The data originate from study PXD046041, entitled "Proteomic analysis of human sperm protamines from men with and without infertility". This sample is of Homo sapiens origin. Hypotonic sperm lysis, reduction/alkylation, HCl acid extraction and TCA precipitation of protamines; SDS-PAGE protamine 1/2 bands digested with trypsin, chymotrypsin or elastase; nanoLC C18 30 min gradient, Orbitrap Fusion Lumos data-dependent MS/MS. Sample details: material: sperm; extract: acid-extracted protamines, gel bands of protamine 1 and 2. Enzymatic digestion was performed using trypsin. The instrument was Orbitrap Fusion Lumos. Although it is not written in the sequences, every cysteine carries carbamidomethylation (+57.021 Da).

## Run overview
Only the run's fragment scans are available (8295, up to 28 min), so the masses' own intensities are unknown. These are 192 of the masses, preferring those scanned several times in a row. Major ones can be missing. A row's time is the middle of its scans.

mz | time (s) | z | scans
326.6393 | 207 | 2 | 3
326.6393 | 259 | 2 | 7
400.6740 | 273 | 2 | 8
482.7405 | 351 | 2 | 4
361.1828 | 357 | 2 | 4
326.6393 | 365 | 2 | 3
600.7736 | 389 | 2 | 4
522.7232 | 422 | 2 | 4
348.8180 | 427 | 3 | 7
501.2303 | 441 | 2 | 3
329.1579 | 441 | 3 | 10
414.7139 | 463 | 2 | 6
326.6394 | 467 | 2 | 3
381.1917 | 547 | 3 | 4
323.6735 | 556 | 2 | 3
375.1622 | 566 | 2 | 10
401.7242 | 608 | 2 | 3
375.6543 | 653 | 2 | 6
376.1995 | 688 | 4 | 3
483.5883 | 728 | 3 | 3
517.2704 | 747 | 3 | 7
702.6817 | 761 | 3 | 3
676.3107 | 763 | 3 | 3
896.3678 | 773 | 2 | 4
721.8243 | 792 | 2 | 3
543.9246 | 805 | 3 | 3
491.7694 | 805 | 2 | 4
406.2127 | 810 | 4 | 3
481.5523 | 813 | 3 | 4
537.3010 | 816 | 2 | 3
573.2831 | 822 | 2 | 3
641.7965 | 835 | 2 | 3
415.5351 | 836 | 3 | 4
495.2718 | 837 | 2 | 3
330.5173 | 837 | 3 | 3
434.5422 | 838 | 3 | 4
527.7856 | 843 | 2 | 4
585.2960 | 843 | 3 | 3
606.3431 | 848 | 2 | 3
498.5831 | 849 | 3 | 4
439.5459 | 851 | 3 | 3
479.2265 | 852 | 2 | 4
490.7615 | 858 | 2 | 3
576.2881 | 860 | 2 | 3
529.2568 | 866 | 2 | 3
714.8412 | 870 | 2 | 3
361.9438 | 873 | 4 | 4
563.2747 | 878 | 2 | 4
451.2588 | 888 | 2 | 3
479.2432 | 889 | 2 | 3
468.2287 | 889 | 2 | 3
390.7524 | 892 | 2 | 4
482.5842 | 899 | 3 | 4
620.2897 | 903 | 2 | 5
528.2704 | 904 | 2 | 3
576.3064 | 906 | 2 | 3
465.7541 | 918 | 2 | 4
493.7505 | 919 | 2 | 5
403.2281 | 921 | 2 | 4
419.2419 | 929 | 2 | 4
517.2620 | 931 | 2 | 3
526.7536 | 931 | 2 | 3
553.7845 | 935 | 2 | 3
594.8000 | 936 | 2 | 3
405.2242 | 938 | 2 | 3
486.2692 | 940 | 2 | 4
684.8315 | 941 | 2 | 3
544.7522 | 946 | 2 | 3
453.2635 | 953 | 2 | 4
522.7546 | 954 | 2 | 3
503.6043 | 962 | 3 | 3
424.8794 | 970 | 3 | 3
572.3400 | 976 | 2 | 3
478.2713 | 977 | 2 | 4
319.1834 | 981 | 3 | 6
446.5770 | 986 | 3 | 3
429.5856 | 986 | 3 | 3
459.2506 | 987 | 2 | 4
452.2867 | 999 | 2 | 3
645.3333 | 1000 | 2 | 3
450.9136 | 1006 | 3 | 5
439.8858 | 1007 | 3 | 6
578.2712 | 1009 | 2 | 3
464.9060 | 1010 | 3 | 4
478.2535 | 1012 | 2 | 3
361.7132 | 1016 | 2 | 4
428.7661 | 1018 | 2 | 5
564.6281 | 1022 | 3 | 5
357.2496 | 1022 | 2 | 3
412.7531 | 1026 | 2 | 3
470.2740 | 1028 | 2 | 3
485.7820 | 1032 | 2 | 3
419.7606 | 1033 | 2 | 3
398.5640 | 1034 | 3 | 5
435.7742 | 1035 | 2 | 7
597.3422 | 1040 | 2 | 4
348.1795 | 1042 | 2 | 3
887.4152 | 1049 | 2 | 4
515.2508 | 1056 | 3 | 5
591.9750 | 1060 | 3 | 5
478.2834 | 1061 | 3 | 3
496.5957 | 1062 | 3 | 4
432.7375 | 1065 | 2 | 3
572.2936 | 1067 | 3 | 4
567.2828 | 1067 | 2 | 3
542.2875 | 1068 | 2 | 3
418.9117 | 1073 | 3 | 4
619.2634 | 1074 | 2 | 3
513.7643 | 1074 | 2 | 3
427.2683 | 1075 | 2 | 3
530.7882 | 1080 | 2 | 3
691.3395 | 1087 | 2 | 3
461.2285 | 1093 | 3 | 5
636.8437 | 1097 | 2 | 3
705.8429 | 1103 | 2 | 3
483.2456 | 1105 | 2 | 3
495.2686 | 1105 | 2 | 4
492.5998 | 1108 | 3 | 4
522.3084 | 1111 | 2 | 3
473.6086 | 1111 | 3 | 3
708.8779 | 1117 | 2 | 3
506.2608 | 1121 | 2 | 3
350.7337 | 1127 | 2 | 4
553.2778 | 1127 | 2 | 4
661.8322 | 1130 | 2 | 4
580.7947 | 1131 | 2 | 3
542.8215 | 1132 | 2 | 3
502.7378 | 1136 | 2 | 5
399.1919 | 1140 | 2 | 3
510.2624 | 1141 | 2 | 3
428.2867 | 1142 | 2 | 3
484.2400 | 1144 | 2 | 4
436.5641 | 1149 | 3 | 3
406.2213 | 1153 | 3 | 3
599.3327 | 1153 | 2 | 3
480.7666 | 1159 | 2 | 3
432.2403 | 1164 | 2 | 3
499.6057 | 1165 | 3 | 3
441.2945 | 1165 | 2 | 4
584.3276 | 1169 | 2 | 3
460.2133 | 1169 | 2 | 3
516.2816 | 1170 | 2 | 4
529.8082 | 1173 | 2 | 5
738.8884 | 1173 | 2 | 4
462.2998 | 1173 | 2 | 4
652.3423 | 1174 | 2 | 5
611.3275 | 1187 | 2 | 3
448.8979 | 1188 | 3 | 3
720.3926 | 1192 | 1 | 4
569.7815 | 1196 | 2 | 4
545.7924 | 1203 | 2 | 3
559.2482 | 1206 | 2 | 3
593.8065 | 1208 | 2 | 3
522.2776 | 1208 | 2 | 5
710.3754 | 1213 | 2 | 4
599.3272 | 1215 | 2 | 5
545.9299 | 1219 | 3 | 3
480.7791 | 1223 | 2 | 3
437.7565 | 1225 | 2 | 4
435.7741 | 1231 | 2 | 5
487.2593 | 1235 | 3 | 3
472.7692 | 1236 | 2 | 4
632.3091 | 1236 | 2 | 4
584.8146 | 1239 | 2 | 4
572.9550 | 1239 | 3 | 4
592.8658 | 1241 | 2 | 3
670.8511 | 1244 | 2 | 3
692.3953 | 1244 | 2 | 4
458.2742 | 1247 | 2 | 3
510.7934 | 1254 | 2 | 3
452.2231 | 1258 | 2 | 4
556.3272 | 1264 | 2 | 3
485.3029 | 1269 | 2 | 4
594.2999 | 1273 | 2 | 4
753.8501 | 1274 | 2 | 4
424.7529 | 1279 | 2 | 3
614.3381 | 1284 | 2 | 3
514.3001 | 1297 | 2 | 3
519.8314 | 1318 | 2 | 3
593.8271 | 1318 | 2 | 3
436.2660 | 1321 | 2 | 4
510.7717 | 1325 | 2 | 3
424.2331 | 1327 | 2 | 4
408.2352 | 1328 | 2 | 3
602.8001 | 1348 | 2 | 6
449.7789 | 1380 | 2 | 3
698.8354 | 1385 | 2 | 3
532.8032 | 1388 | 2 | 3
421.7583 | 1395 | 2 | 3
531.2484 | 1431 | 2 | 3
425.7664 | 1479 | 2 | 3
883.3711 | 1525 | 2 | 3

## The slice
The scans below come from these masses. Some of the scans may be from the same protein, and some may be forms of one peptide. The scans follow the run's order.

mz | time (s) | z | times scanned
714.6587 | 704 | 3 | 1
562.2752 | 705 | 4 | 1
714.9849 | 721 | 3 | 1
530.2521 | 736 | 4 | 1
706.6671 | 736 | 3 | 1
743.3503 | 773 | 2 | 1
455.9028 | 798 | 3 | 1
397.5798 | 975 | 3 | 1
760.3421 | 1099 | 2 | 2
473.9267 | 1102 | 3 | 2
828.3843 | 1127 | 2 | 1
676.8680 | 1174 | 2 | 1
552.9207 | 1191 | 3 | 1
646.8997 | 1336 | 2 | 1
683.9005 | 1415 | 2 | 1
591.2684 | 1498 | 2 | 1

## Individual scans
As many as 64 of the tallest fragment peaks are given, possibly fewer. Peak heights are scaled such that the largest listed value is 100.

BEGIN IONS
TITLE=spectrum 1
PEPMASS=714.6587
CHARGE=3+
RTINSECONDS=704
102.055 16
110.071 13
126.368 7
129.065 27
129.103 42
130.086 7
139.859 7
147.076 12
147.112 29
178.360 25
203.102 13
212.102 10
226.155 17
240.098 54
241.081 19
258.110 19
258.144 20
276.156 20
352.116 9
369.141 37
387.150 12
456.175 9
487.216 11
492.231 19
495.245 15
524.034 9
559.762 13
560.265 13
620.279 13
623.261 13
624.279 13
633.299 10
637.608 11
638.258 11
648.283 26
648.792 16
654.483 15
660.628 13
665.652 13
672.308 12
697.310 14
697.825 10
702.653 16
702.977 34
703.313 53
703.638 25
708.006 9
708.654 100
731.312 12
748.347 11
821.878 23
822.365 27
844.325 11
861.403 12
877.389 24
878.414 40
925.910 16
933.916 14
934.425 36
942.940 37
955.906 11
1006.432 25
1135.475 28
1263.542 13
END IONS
Proposed peptide: EQELKNHQEEEQQSEEK, 0.99
Source protein: Coiled-coil domain-containing protein 200 (CCDC200, A0A1B0GVQ3)
What each peak is: a1 (102.055), immonium H (110.071), y1-H2O (129.103), y1-NH3 (130.086), y1 (147.112), y3²⁺ (203.102), b2-H2O (240.098), b2-NH3 (241.081), b2 (258.110), y2-H2O (258.144), y2 (276.156), b3-H2O (369.141), b3 (387.150), y4 (492.231), b8-H2O²⁺ (495.245), b9-H2O²⁺ (559.762), b9-NH3²⁺ (560.265), y5 (620.279), y10-H2O²⁺ (623.261), b10-H2O²⁺ (624.279), b10²⁺ (633.299), b11²⁺ (697.825), parent-H2O³⁺ (708.654), y6-NH3 (731.312), y6 (748.347), y13²⁺ (821.878), y7 (877.389), y14²⁺ (878.414), b15²⁺ (933.916), y15-NH3²⁺ (934.425), y15²⁺ (942.940), y8 (1006.432), y9 (1135.475), y10 (1263.542)

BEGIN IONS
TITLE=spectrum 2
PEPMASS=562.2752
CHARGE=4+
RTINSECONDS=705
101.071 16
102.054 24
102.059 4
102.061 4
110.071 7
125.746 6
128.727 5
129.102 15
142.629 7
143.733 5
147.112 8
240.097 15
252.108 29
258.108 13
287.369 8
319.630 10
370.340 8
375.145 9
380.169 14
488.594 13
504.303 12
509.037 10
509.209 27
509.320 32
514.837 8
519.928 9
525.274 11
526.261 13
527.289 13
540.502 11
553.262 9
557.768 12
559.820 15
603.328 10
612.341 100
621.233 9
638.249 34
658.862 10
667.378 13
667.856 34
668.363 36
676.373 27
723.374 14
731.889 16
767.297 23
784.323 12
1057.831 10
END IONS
Proposed peptide: NHQEEEQQSEEKLQPHKK, 0.99
Source protein: Coiled-coil domain-containing protein 200 (CCDC200, A0A1B0GVQ3)
What each peak is: immonium Q (101.071), immonium E (102.054), immonium H (110.071), y1-H2O (129.102), y1 (147.112), int(QE-H2O) (240.097), b2 (252.108), int(QE) (258.108), b5²⁺ (319.630), b6-H2O²⁺ (375.145), b3 (380.169), y8²⁺ (504.303), b4 (509.209), y4 (509.320), parent-H2O⁴⁺ (557.768), y9-H2O²⁺ (559.820), y10-H2O²⁺ (603.328), y10²⁺ (612.341), b5-NH3 (621.233), b5 (638.249), y11-NH3²⁺ (667.856), y11-NH3²⁺ iso1 (668.363), y11²⁺ (676.373), y12-NH3²⁺ (731.889), b6 (767.297)

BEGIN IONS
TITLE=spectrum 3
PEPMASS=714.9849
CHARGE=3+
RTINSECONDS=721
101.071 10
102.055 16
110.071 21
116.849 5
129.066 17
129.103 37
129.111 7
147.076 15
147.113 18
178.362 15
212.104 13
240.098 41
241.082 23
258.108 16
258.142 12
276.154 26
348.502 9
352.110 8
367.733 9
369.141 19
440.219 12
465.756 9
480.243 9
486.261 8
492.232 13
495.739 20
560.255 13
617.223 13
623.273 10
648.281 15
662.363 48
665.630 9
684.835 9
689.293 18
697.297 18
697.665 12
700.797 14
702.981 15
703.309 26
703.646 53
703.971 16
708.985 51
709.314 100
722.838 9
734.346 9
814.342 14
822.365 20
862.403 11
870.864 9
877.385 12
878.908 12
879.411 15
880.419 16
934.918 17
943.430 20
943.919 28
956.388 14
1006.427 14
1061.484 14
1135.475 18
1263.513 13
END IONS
Against scan 1, the neutral mass is about 0.98 Da heavier. The peaks in common include scan 1's b2, y1, y2, y4, y7, y8 and y9. Moved by the same mass, divided by the ion's charge: scan 1's y13²⁺ to 822.365, y14²⁺ to 878.908, y15²⁺ to 943.430.
Proposed peptide: EQELKN[Deamidated]HQEEEQQSEEK, 0.95
Source protein: Coiled-coil domain-containing protein 200 (CCDC200, A0A1B0GVQ3)
What each peak is: immonium Q (101.071), a1 (102.055), immonium H (110.071), y1-H2O (129.103), y1 (147.113), b2-H2O (240.098), b2-NH3 (241.082), b2 (258.108), y2-H2O (258.142), y2 (276.154), b3-H2O (369.141), y4 (492.232), b8-H2O²⁺ (495.739), b9-H2O²⁺ (560.255), y10-H2O²⁺ (623.273), b11-H2O²⁺ (689.293), y11²⁺ (700.797), parent-H2O³⁺ (708.985), parent-NH3³⁺ (709.314), y13²⁺ (822.365), b7-H2O (862.403), y7 (877.385), y14²⁺ (878.908), y14²⁺ iso1 (879.411), b7 (880.419), y15-NH3²⁺ (934.918), y15²⁺ (943.430), y8 (1006.427), y9 (1135.475), y10 (1263.513)

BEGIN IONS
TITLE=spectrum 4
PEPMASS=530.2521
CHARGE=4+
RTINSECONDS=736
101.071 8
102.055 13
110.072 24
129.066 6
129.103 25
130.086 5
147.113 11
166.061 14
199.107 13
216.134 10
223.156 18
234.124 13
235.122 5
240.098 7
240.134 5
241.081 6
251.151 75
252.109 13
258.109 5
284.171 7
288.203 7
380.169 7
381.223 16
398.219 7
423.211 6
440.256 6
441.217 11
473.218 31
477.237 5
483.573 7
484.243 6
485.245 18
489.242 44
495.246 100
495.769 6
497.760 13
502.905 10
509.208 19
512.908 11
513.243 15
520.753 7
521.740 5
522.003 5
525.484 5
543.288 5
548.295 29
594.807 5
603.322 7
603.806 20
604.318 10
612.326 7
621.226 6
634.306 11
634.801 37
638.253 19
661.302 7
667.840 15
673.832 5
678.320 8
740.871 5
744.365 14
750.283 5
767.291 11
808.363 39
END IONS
Against scan 2, the neutral mass is about 128.09 Da lighter. Shared peaks include scan 2's b2, b3, b4, b5, b6 and y1. Shifted by that mass, divided by the ion's charge: that scan's y4 to 381.223 (y3 here), y8²⁺ to 440.256 (y7²⁺ here), y10²⁺ to 548.295 (y9²⁺ here), y11²⁺ to 612.326 (y10²⁺ here).
Proposed peptide: NHQEEEQQSEEKLQPHK, 0.99
Source protein: Coiled-coil domain-containing protein 200 (CCDC200, A0A1B0GVQ3)
What each peak is: immonium Q (101.071), immonium E (102.055), immonium H (110.072), y1-H2O (129.103), y1-NH3 (130.086), y1 (147.113), b2 (252.109), y2 (284.171), b3 (380.169), y3 (381.223), y7²⁺ (440.256), y8-H2O²⁺ (495.769), b4 (509.208), y9²⁺ (548.295), y10-H2O²⁺ (603.322), y10-NH3²⁺ (603.806), y10²⁺ (612.326), b5-NH3 (621.226), b5 (638.253), y11-NH3²⁺ (667.840), y12²⁺ (740.871), b6 (767.291)

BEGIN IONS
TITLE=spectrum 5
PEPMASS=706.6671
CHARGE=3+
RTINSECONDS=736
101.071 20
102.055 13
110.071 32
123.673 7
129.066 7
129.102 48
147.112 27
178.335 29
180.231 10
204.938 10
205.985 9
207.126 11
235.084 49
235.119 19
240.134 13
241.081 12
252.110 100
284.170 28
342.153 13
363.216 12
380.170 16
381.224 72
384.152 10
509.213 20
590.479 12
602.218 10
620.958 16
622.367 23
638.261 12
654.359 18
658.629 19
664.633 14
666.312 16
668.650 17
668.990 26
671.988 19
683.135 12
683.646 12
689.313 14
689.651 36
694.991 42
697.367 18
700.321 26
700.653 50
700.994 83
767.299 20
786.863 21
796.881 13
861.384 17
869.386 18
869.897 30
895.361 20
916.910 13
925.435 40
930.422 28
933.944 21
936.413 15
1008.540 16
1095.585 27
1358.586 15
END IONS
Same neutral mass as scan 4, at another charge and at about the same time. The peaks in common include scan 4's b2, b3, b4, b5, b6, y1, y2 and y3.
Proposed peptide: NHQEEEQQSEEKLQPHK, 0.99
Source protein: Coiled-coil domain-containing protein 200 (CCDC200, A0A1B0GVQ3)
What each peak is: immonium Q (101.071), immonium E (102.055), immonium H (110.071), y1-H2O (129.102), y1 (147.112), int(PH-CO) (207.126), b2-NH3 (235.084), int(PH) (235.119), b2 (252.110), y2 (284.170), y3-H2O (363.216), b3 (380.170), y3 (381.224), b6²⁺ (384.152), b4 (509.213), y5 (622.367), b5 (638.261), y16³⁺ (668.650), y16³⁺ iso1 (668.990), parent-H2O³⁺ (700.653), parent-NH3³⁺ (700.994), b6 (767.299), y13-NH3²⁺ (796.881), b14²⁺ (869.386), b7 (895.361), y15-NH3²⁺ (925.435), y15²⁺ (933.944), y8 (1008.540), y9 (1095.585)

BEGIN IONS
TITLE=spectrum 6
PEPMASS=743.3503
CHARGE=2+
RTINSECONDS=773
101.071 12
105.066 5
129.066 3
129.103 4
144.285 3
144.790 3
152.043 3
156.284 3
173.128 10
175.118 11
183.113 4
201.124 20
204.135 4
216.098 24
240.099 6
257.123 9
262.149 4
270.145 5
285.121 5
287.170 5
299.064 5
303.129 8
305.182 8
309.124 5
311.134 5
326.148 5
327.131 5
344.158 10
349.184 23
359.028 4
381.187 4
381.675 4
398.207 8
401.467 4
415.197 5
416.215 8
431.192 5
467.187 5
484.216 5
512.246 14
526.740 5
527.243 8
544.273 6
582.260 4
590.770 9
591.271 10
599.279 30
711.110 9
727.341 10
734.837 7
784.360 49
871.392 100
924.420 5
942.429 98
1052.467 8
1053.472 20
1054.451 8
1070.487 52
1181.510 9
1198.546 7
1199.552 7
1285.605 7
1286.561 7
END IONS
Proposed peptide: LSSQQASGQSYSSR, 0.99
Source protein: Keratin, type I cytoskeletal 16 (KRT16, P08779) (or a close relative), a common contaminant
What each peak is: immonium Q (101.071), a2 (173.128), y1 (175.118), b2-H2O (183.113), b2 (201.124), int(SQ) (216.098), int(QQ) (257.123), y2 (262.149), b3-H2O (270.145), int(SSQ-H2O) (285.121), int(SSQ) (303.129), int(SQQ-H2O) (326.148), int(SQQ) (344.158), y3 (349.184), b4-H2O (398.207), int(SQQA) (415.197), b4 (416.215), int(SSQQ) (431.192), y4 (512.246), y10-H2O²⁺ (526.740), b5-NH3 (527.243), b5 (544.273), y11-H2O²⁺ (590.770), y11-H2O²⁺ iso1 (591.271), y5 (599.279), y6 (727.341), parent-NH3²⁺ (734.837), y7 (784.360), y8 (871.392), y9-H2O (924.420), y9 (942.429), y10 (1070.487), y11-NH3 (1181.510), y11 (1198.546), y11 iso1 (1199.552)

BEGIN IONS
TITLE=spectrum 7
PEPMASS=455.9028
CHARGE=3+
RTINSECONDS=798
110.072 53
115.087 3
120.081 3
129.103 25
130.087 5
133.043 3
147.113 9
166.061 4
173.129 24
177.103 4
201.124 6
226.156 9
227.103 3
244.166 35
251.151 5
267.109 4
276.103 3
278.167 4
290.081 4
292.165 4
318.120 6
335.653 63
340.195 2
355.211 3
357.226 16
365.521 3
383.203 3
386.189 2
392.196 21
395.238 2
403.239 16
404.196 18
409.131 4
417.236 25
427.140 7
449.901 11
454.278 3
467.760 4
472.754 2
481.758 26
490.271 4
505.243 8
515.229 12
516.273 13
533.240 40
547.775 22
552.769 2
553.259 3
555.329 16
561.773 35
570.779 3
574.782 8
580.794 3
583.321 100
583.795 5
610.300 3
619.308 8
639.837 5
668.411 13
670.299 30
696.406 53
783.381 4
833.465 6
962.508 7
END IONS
Proposed peptide: QM[Oxidation]KEM[Oxidation]ELLRR, 0.70 / anything else, 0.30
Source protein: TOG array regulator of axonemal microtubules protein 2 (TOGARAM2, Q6ZUX3), if the peptide is right
What each peak is: b2 (276.103), b3-CH4SO (340.195), b3-H2O (386.189), b3 (404.196), y6²⁺ (417.236), parent-H2O³⁺ (449.901), y7-H2O²⁺ (472.754), y7²⁺ (481.758), a4 (505.243), b4-H2O (515.229), b4 (533.240), y6 (833.465), y7 (962.508)

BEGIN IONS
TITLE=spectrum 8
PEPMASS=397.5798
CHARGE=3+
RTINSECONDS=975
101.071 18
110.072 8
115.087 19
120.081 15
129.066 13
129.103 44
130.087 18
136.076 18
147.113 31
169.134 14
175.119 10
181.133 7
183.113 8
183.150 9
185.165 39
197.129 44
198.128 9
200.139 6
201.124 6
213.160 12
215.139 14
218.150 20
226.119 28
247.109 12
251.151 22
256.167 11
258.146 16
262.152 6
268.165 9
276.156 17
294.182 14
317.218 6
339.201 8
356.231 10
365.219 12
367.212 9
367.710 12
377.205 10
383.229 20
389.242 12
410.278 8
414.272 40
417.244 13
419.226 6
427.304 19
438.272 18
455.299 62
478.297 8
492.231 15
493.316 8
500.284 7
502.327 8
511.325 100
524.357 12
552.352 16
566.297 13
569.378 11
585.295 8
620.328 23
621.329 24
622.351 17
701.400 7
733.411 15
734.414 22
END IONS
Proposed peptide: KLNVPQPPVAK, 0.99
Source protein: Coiled-coil domain-containing protein 200 (CCDC200, A0A1B0GVQ3)
What each peak is: immonium Q (101.071), y1-H2O (129.103), y1-NH3 (130.087), y1 (147.113), y2-H2O (200.139), y2-NH3 (201.124), y2 (218.150), y5²⁺ (256.167), b5-NH3²⁺ (268.165), int(PPV) (294.182), y3 (317.218), b3-NH3 (339.201), b3 (356.231), int(PPVA) (365.219), y4 (414.272), a4 (427.304), b4-NH3 (438.272), b4 (455.299), y5 (511.325), a5 (524.357), b5 (552.352)
Likely also present: EIIVIKDTEK (3+, m/z 396.57): y2 (276.156), y3 (377.205), y4 (492.231), y5 (620.328), y6 (733.411)

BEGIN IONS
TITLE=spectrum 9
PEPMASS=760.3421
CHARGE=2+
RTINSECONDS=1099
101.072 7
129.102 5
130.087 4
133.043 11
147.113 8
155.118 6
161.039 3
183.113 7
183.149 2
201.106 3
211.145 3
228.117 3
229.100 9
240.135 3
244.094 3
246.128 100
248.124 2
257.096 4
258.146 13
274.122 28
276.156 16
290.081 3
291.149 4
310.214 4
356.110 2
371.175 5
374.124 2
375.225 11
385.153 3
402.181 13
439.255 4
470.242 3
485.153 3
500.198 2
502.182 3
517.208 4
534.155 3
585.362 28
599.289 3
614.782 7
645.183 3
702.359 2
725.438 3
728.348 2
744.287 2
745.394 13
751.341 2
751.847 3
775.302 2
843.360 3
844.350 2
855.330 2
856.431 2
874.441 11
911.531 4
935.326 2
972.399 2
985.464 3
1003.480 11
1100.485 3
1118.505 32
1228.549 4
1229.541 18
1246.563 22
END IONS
Proposed peptide: CLQDEECPLVEK, 0.99
Source protein: WAP four-disulfide core domain protein 8 (WFDC8, Q8IUA0)
What each peak is: immonium Q (101.072), y1-H2O (129.102), y1-NH3 (130.087), a1 (133.043), y1 (147.113), int(PL-CO) (183.149), int(PL) (211.145), int(QD) (244.094), a2 (246.128), y2-H2O (258.146), b2 (274.122), y2 (276.156), int(EC) (290.081), int(PLV) (310.214), int(CPL) (371.175), y3 (375.225), b3-NH3 (385.153), b3 (402.181), int(PLVE) (439.255), int(CPLV) (470.242), int(QDEE) (502.182), b4 (517.208), int(DEEC) (534.155), y5 (585.362), y10-H2O²⁺ (614.782), y6 (745.394), parent-H2O²⁺ (751.341), parent-H2O²⁺ iso1 (751.847), y7-H2O (856.431), y7 (874.441), b7 (935.326), y8-H2O (985.464), y8 (1003.480), y9-H2O (1100.485), y9 (1118.505), y10-H2O (1228.549), y10-NH3 (1229.541), y10 (1246.563)

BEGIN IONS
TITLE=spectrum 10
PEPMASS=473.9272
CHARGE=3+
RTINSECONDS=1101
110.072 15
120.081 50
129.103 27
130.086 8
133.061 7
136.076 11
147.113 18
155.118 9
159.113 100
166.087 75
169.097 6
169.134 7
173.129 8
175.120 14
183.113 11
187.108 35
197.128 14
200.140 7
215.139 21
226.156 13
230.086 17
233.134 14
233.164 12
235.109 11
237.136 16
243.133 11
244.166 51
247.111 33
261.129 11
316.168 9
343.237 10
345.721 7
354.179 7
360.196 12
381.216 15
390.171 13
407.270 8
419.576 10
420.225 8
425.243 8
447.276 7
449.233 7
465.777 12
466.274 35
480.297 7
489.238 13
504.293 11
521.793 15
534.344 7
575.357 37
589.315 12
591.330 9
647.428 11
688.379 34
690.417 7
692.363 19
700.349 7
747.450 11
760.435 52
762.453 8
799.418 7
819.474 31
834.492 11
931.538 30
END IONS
Proposed peptide: VM[Oxidation]IEPSGPIHVPK, 0.99
Source protein: Nephronectin (NPNT, Q6UXI9)
What each peak is: immonium H (110.072), y1-H2O (129.103), y1-NH3 (130.086), y1 (147.113), b2-CH4SO (183.113), y2-H2O (226.156), y2 (244.166), b2 (247.111), y3 (343.237), y6²⁺ (345.721), b3 (360.196), int(M[Oxidation]IE) (390.171), b4-CH4SO (425.243), int(PIHV) (447.276), y9²⁺ (466.274), y4 (480.297), b4 (489.238), y10-H2O²⁺ (521.793), int(PSGPIH) (589.315), y7 (747.450), y8 (834.492), y9 (931.538)

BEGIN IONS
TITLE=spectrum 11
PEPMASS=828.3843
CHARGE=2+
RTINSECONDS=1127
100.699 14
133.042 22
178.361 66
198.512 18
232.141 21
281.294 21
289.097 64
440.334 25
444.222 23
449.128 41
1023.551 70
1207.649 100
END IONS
Proposed peptide: CQCPSPGLQLAPDGR, 0.90
Source protein: Nephronectin (NPNT, Q6UXI9)
What each peak is: a1 (133.042), y2 (232.141), b2 (289.097), y4 (444.222), b3 (449.128), y10 (1023.551), y12 (1207.649)

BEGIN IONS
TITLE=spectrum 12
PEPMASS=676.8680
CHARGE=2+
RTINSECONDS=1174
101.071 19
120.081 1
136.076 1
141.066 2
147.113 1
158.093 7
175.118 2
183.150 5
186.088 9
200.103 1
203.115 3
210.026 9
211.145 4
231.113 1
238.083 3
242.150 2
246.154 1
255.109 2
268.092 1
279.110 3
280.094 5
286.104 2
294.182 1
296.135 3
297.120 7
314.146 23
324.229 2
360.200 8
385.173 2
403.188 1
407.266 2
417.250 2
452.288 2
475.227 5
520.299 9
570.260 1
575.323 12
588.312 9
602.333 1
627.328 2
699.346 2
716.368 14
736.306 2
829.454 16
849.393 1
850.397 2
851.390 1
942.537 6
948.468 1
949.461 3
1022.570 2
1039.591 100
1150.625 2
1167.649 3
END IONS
Proposed peptide: NAQPILQIDNAR, 0.99
Source protein: Keratin, type I cytoskeletal 16 (KRT16, P08779) (or a close relative), a common contaminant
What each peak is: immonium Q (101.071), a2 (158.093), y1 (175.118), int(PI-CO) (183.150), b2 (186.088), int(AQ) (200.103), int(PI) (211.145), int(LQ) (242.150), y2 (246.154), b3-H2O (296.135), b3-NH3 (297.120), b3 (314.146), int(PIL) (324.229), y3 (360.200), int(QPIL) (452.288), y4 (475.227), y9²⁺ (520.299), y10-H2O²⁺ (575.323), y5 (588.312), y6-NH3 (699.346), y6 (716.368), y7 (829.454), y8 (942.537), y9-NH3 (1022.570), y9 (1039.591), y10-NH3 (1150.625), y10 (1167.649)

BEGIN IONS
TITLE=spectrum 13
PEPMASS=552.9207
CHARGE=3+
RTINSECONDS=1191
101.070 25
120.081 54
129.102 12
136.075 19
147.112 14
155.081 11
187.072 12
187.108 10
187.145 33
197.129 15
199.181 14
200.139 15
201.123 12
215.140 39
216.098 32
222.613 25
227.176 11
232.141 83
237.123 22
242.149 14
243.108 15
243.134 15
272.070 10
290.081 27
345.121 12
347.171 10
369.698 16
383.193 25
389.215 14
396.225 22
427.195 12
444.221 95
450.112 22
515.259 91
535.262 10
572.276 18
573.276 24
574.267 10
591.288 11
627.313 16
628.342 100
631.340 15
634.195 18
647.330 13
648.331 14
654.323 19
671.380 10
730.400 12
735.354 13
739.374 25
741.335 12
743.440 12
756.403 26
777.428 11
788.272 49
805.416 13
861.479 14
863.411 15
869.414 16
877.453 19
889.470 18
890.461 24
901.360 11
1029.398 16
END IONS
Compared with scan 11, the neutral mass is about 0.99 Da heavier. Recurring here: that scan's y2 and y4. Moved by the same mass: that scan's b2 to 290.081, b3 to 450.112.
Proposed peptide: CQ[Deamidated]CPSPGLQLAPDGR, 0.99
Source protein: Nephronectin (NPNT, Q6UXI9)
What each peak is: immonium Q (101.070), int(PG) (155.081), y4²⁺ (222.613), y2 (232.141), int(LQ) (242.149), b2-H2O (272.070), b2 (290.081), int(CPS) (345.121), y3 (347.171), y7-H2O²⁺ (369.698), int(PGLQ) (396.225), y4-NH3 (427.195), y4 (444.221), b3 (450.112), y5 (515.259), y6 (628.342), b5 (634.195), y7-NH3 (739.374), y7 (756.403), b7 (788.272), b8 (901.360)

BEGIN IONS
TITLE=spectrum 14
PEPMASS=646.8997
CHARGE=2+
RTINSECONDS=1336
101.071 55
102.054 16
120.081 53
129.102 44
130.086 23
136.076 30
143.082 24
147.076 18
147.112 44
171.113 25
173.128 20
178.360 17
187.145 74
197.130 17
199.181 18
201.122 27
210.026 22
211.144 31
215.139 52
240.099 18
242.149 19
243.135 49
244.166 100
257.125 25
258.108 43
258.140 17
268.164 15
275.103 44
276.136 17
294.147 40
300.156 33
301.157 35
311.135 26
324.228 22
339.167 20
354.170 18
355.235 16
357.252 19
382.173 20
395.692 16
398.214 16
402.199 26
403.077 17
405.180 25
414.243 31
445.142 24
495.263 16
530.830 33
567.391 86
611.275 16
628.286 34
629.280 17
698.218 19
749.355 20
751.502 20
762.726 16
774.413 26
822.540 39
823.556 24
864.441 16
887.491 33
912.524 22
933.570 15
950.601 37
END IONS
Proposed peptide: TLQQAAIPLLPK, 0.99
Source protein: Neurotrypsin (PRSS12, P56730)
What each peak is: immonium Q (101.071), y1-H2O (129.102), y1-NH3 (130.086), y1 (147.112), a2 (187.145), b2-H2O (197.130), b2 (215.139), y2 (244.166), int(IPL) (324.228), y3 (357.252), y5 (567.391), y7 (751.502), y8 (822.540), y9-NH3 (933.570), y9 (950.601)

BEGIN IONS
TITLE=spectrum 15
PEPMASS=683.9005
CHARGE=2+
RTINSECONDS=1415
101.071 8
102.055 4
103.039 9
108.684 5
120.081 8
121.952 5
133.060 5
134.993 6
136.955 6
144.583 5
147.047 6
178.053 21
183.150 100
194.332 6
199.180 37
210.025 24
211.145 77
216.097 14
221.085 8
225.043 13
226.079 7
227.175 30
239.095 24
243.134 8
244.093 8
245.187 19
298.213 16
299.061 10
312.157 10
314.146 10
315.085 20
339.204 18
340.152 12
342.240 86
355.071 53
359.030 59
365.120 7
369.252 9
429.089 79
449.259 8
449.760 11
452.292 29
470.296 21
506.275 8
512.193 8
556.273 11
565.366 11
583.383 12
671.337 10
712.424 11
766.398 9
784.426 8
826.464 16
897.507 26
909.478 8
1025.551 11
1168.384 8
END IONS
Proposed peptide: IIAATIENAQPIL, 0.99
Source protein: Keratin, type I cytoskeletal 16 (KRT16, P08779) (or a close relative), a common contaminant
What each peak is: immonium Q (101.071), immonium E (102.055), a2 (199.180), b2 (227.175), y2 (245.187), b3 (298.213), int(NAQ) (314.146), int(QPI) (339.204), y3 (342.240), b4 (369.252), b5-H2O (452.292), b5 (470.296), b6-H2O (565.366), b6 (583.383), b7 (712.424), y7 (784.426), b8 (826.464), b9 (897.507), b10 (1025.551)

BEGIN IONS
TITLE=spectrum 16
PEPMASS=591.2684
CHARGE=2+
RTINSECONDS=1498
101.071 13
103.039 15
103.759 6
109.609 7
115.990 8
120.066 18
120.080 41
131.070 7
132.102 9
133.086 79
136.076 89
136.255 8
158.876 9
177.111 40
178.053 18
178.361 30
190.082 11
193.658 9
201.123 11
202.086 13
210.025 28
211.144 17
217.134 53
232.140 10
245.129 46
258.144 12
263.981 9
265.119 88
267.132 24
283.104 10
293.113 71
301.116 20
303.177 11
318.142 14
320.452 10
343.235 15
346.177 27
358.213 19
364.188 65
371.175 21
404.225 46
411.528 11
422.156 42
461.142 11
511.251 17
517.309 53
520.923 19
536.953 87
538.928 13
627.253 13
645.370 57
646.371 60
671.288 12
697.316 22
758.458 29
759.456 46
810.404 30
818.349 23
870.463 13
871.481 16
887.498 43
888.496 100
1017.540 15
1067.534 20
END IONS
Proposed peptide: DGQCPLFPFT, 0.90
Source protein: WAP four-disulfide core domain protein 8 (WFDC8, Q8IUA0)
What each peak is: immonium Q (101.071), y1 (120.066), immonium F (120.080), y2 (267.132), b3-H2O (283.104), b3 (301.116), y3-H2O (346.177), y3 (364.188), b4 (461.142), y4 (511.251), b6 (671.288), b7 (818.349)

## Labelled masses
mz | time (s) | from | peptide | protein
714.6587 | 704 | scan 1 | EQELKNHQEEEQQSEEK | CCDC200
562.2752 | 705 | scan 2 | NHQEEEQQSEEKLQPHKK | CCDC200
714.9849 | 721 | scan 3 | EQELKN[Deamidated]HQEEEQQSEEK | CCDC200
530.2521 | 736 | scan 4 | NHQEEEQQSEEKLQPHK | CCDC200
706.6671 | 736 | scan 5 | NHQEEEQQSEEKLQPHK | CCDC200
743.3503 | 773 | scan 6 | LSSQQASGQSYSSR | KRT16 (or a close relative), a contaminant
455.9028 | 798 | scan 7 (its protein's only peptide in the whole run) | QM[Oxidation]KEM[Oxidation]ELLRR (uncertain) | TOGARAM2, if the peptide is right (rests on one peptide)
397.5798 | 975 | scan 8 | KLNVPQPPVAK | CCDC200
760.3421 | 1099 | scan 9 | CLQDEECPLVEK | WFDC8
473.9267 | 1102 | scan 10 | VM[Oxidation]IEPSGPIHVPK | NPNT
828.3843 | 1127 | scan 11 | CQCPSPGLQLAPDGR | NPNT
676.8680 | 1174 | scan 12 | NAQPILQIDNAR | KRT16 (or a close relative), a contaminant
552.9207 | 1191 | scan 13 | CQ[Deamidated]CPSPGLQLAPDGR | NPNT
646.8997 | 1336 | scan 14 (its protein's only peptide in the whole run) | TLQQAAIPLLPK | PRSS12 (rests on one peptide)
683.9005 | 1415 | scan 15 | IIAATIENAQPIL | KRT16 (or a close relative), a contaminant
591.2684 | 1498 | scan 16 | DGQCPLFPFT | WFDC8

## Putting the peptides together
- Scans 1, 2, 3, 4, 5 and 8: 4 peptides of Coiled-coil domain-containing protein 200 (CCDC200, A0A1B0GVQ3). These scans cover residues 34-66 of its 168 residues.
- Scans 6, 12 and 15: 3 peptides of Keratin, type I cytoskeletal 16 (KRT16, P08779), a common contaminant. These scans cover residues 178-196 and 428-441 of its 473 residues.
- Scans 9 and 16: 2 peptides of WAP four-disulfide core domain protein 8 (WFDC8, Q8IUA0). These scans cover residues 151-160 and 216-227 of its 241 residues.
- Scans 10, 11 and 13: 2 peptides of Nephronectin (NPNT, Q6UXI9). These scans cover residues 151-165 and 259-271 of its 565 residues.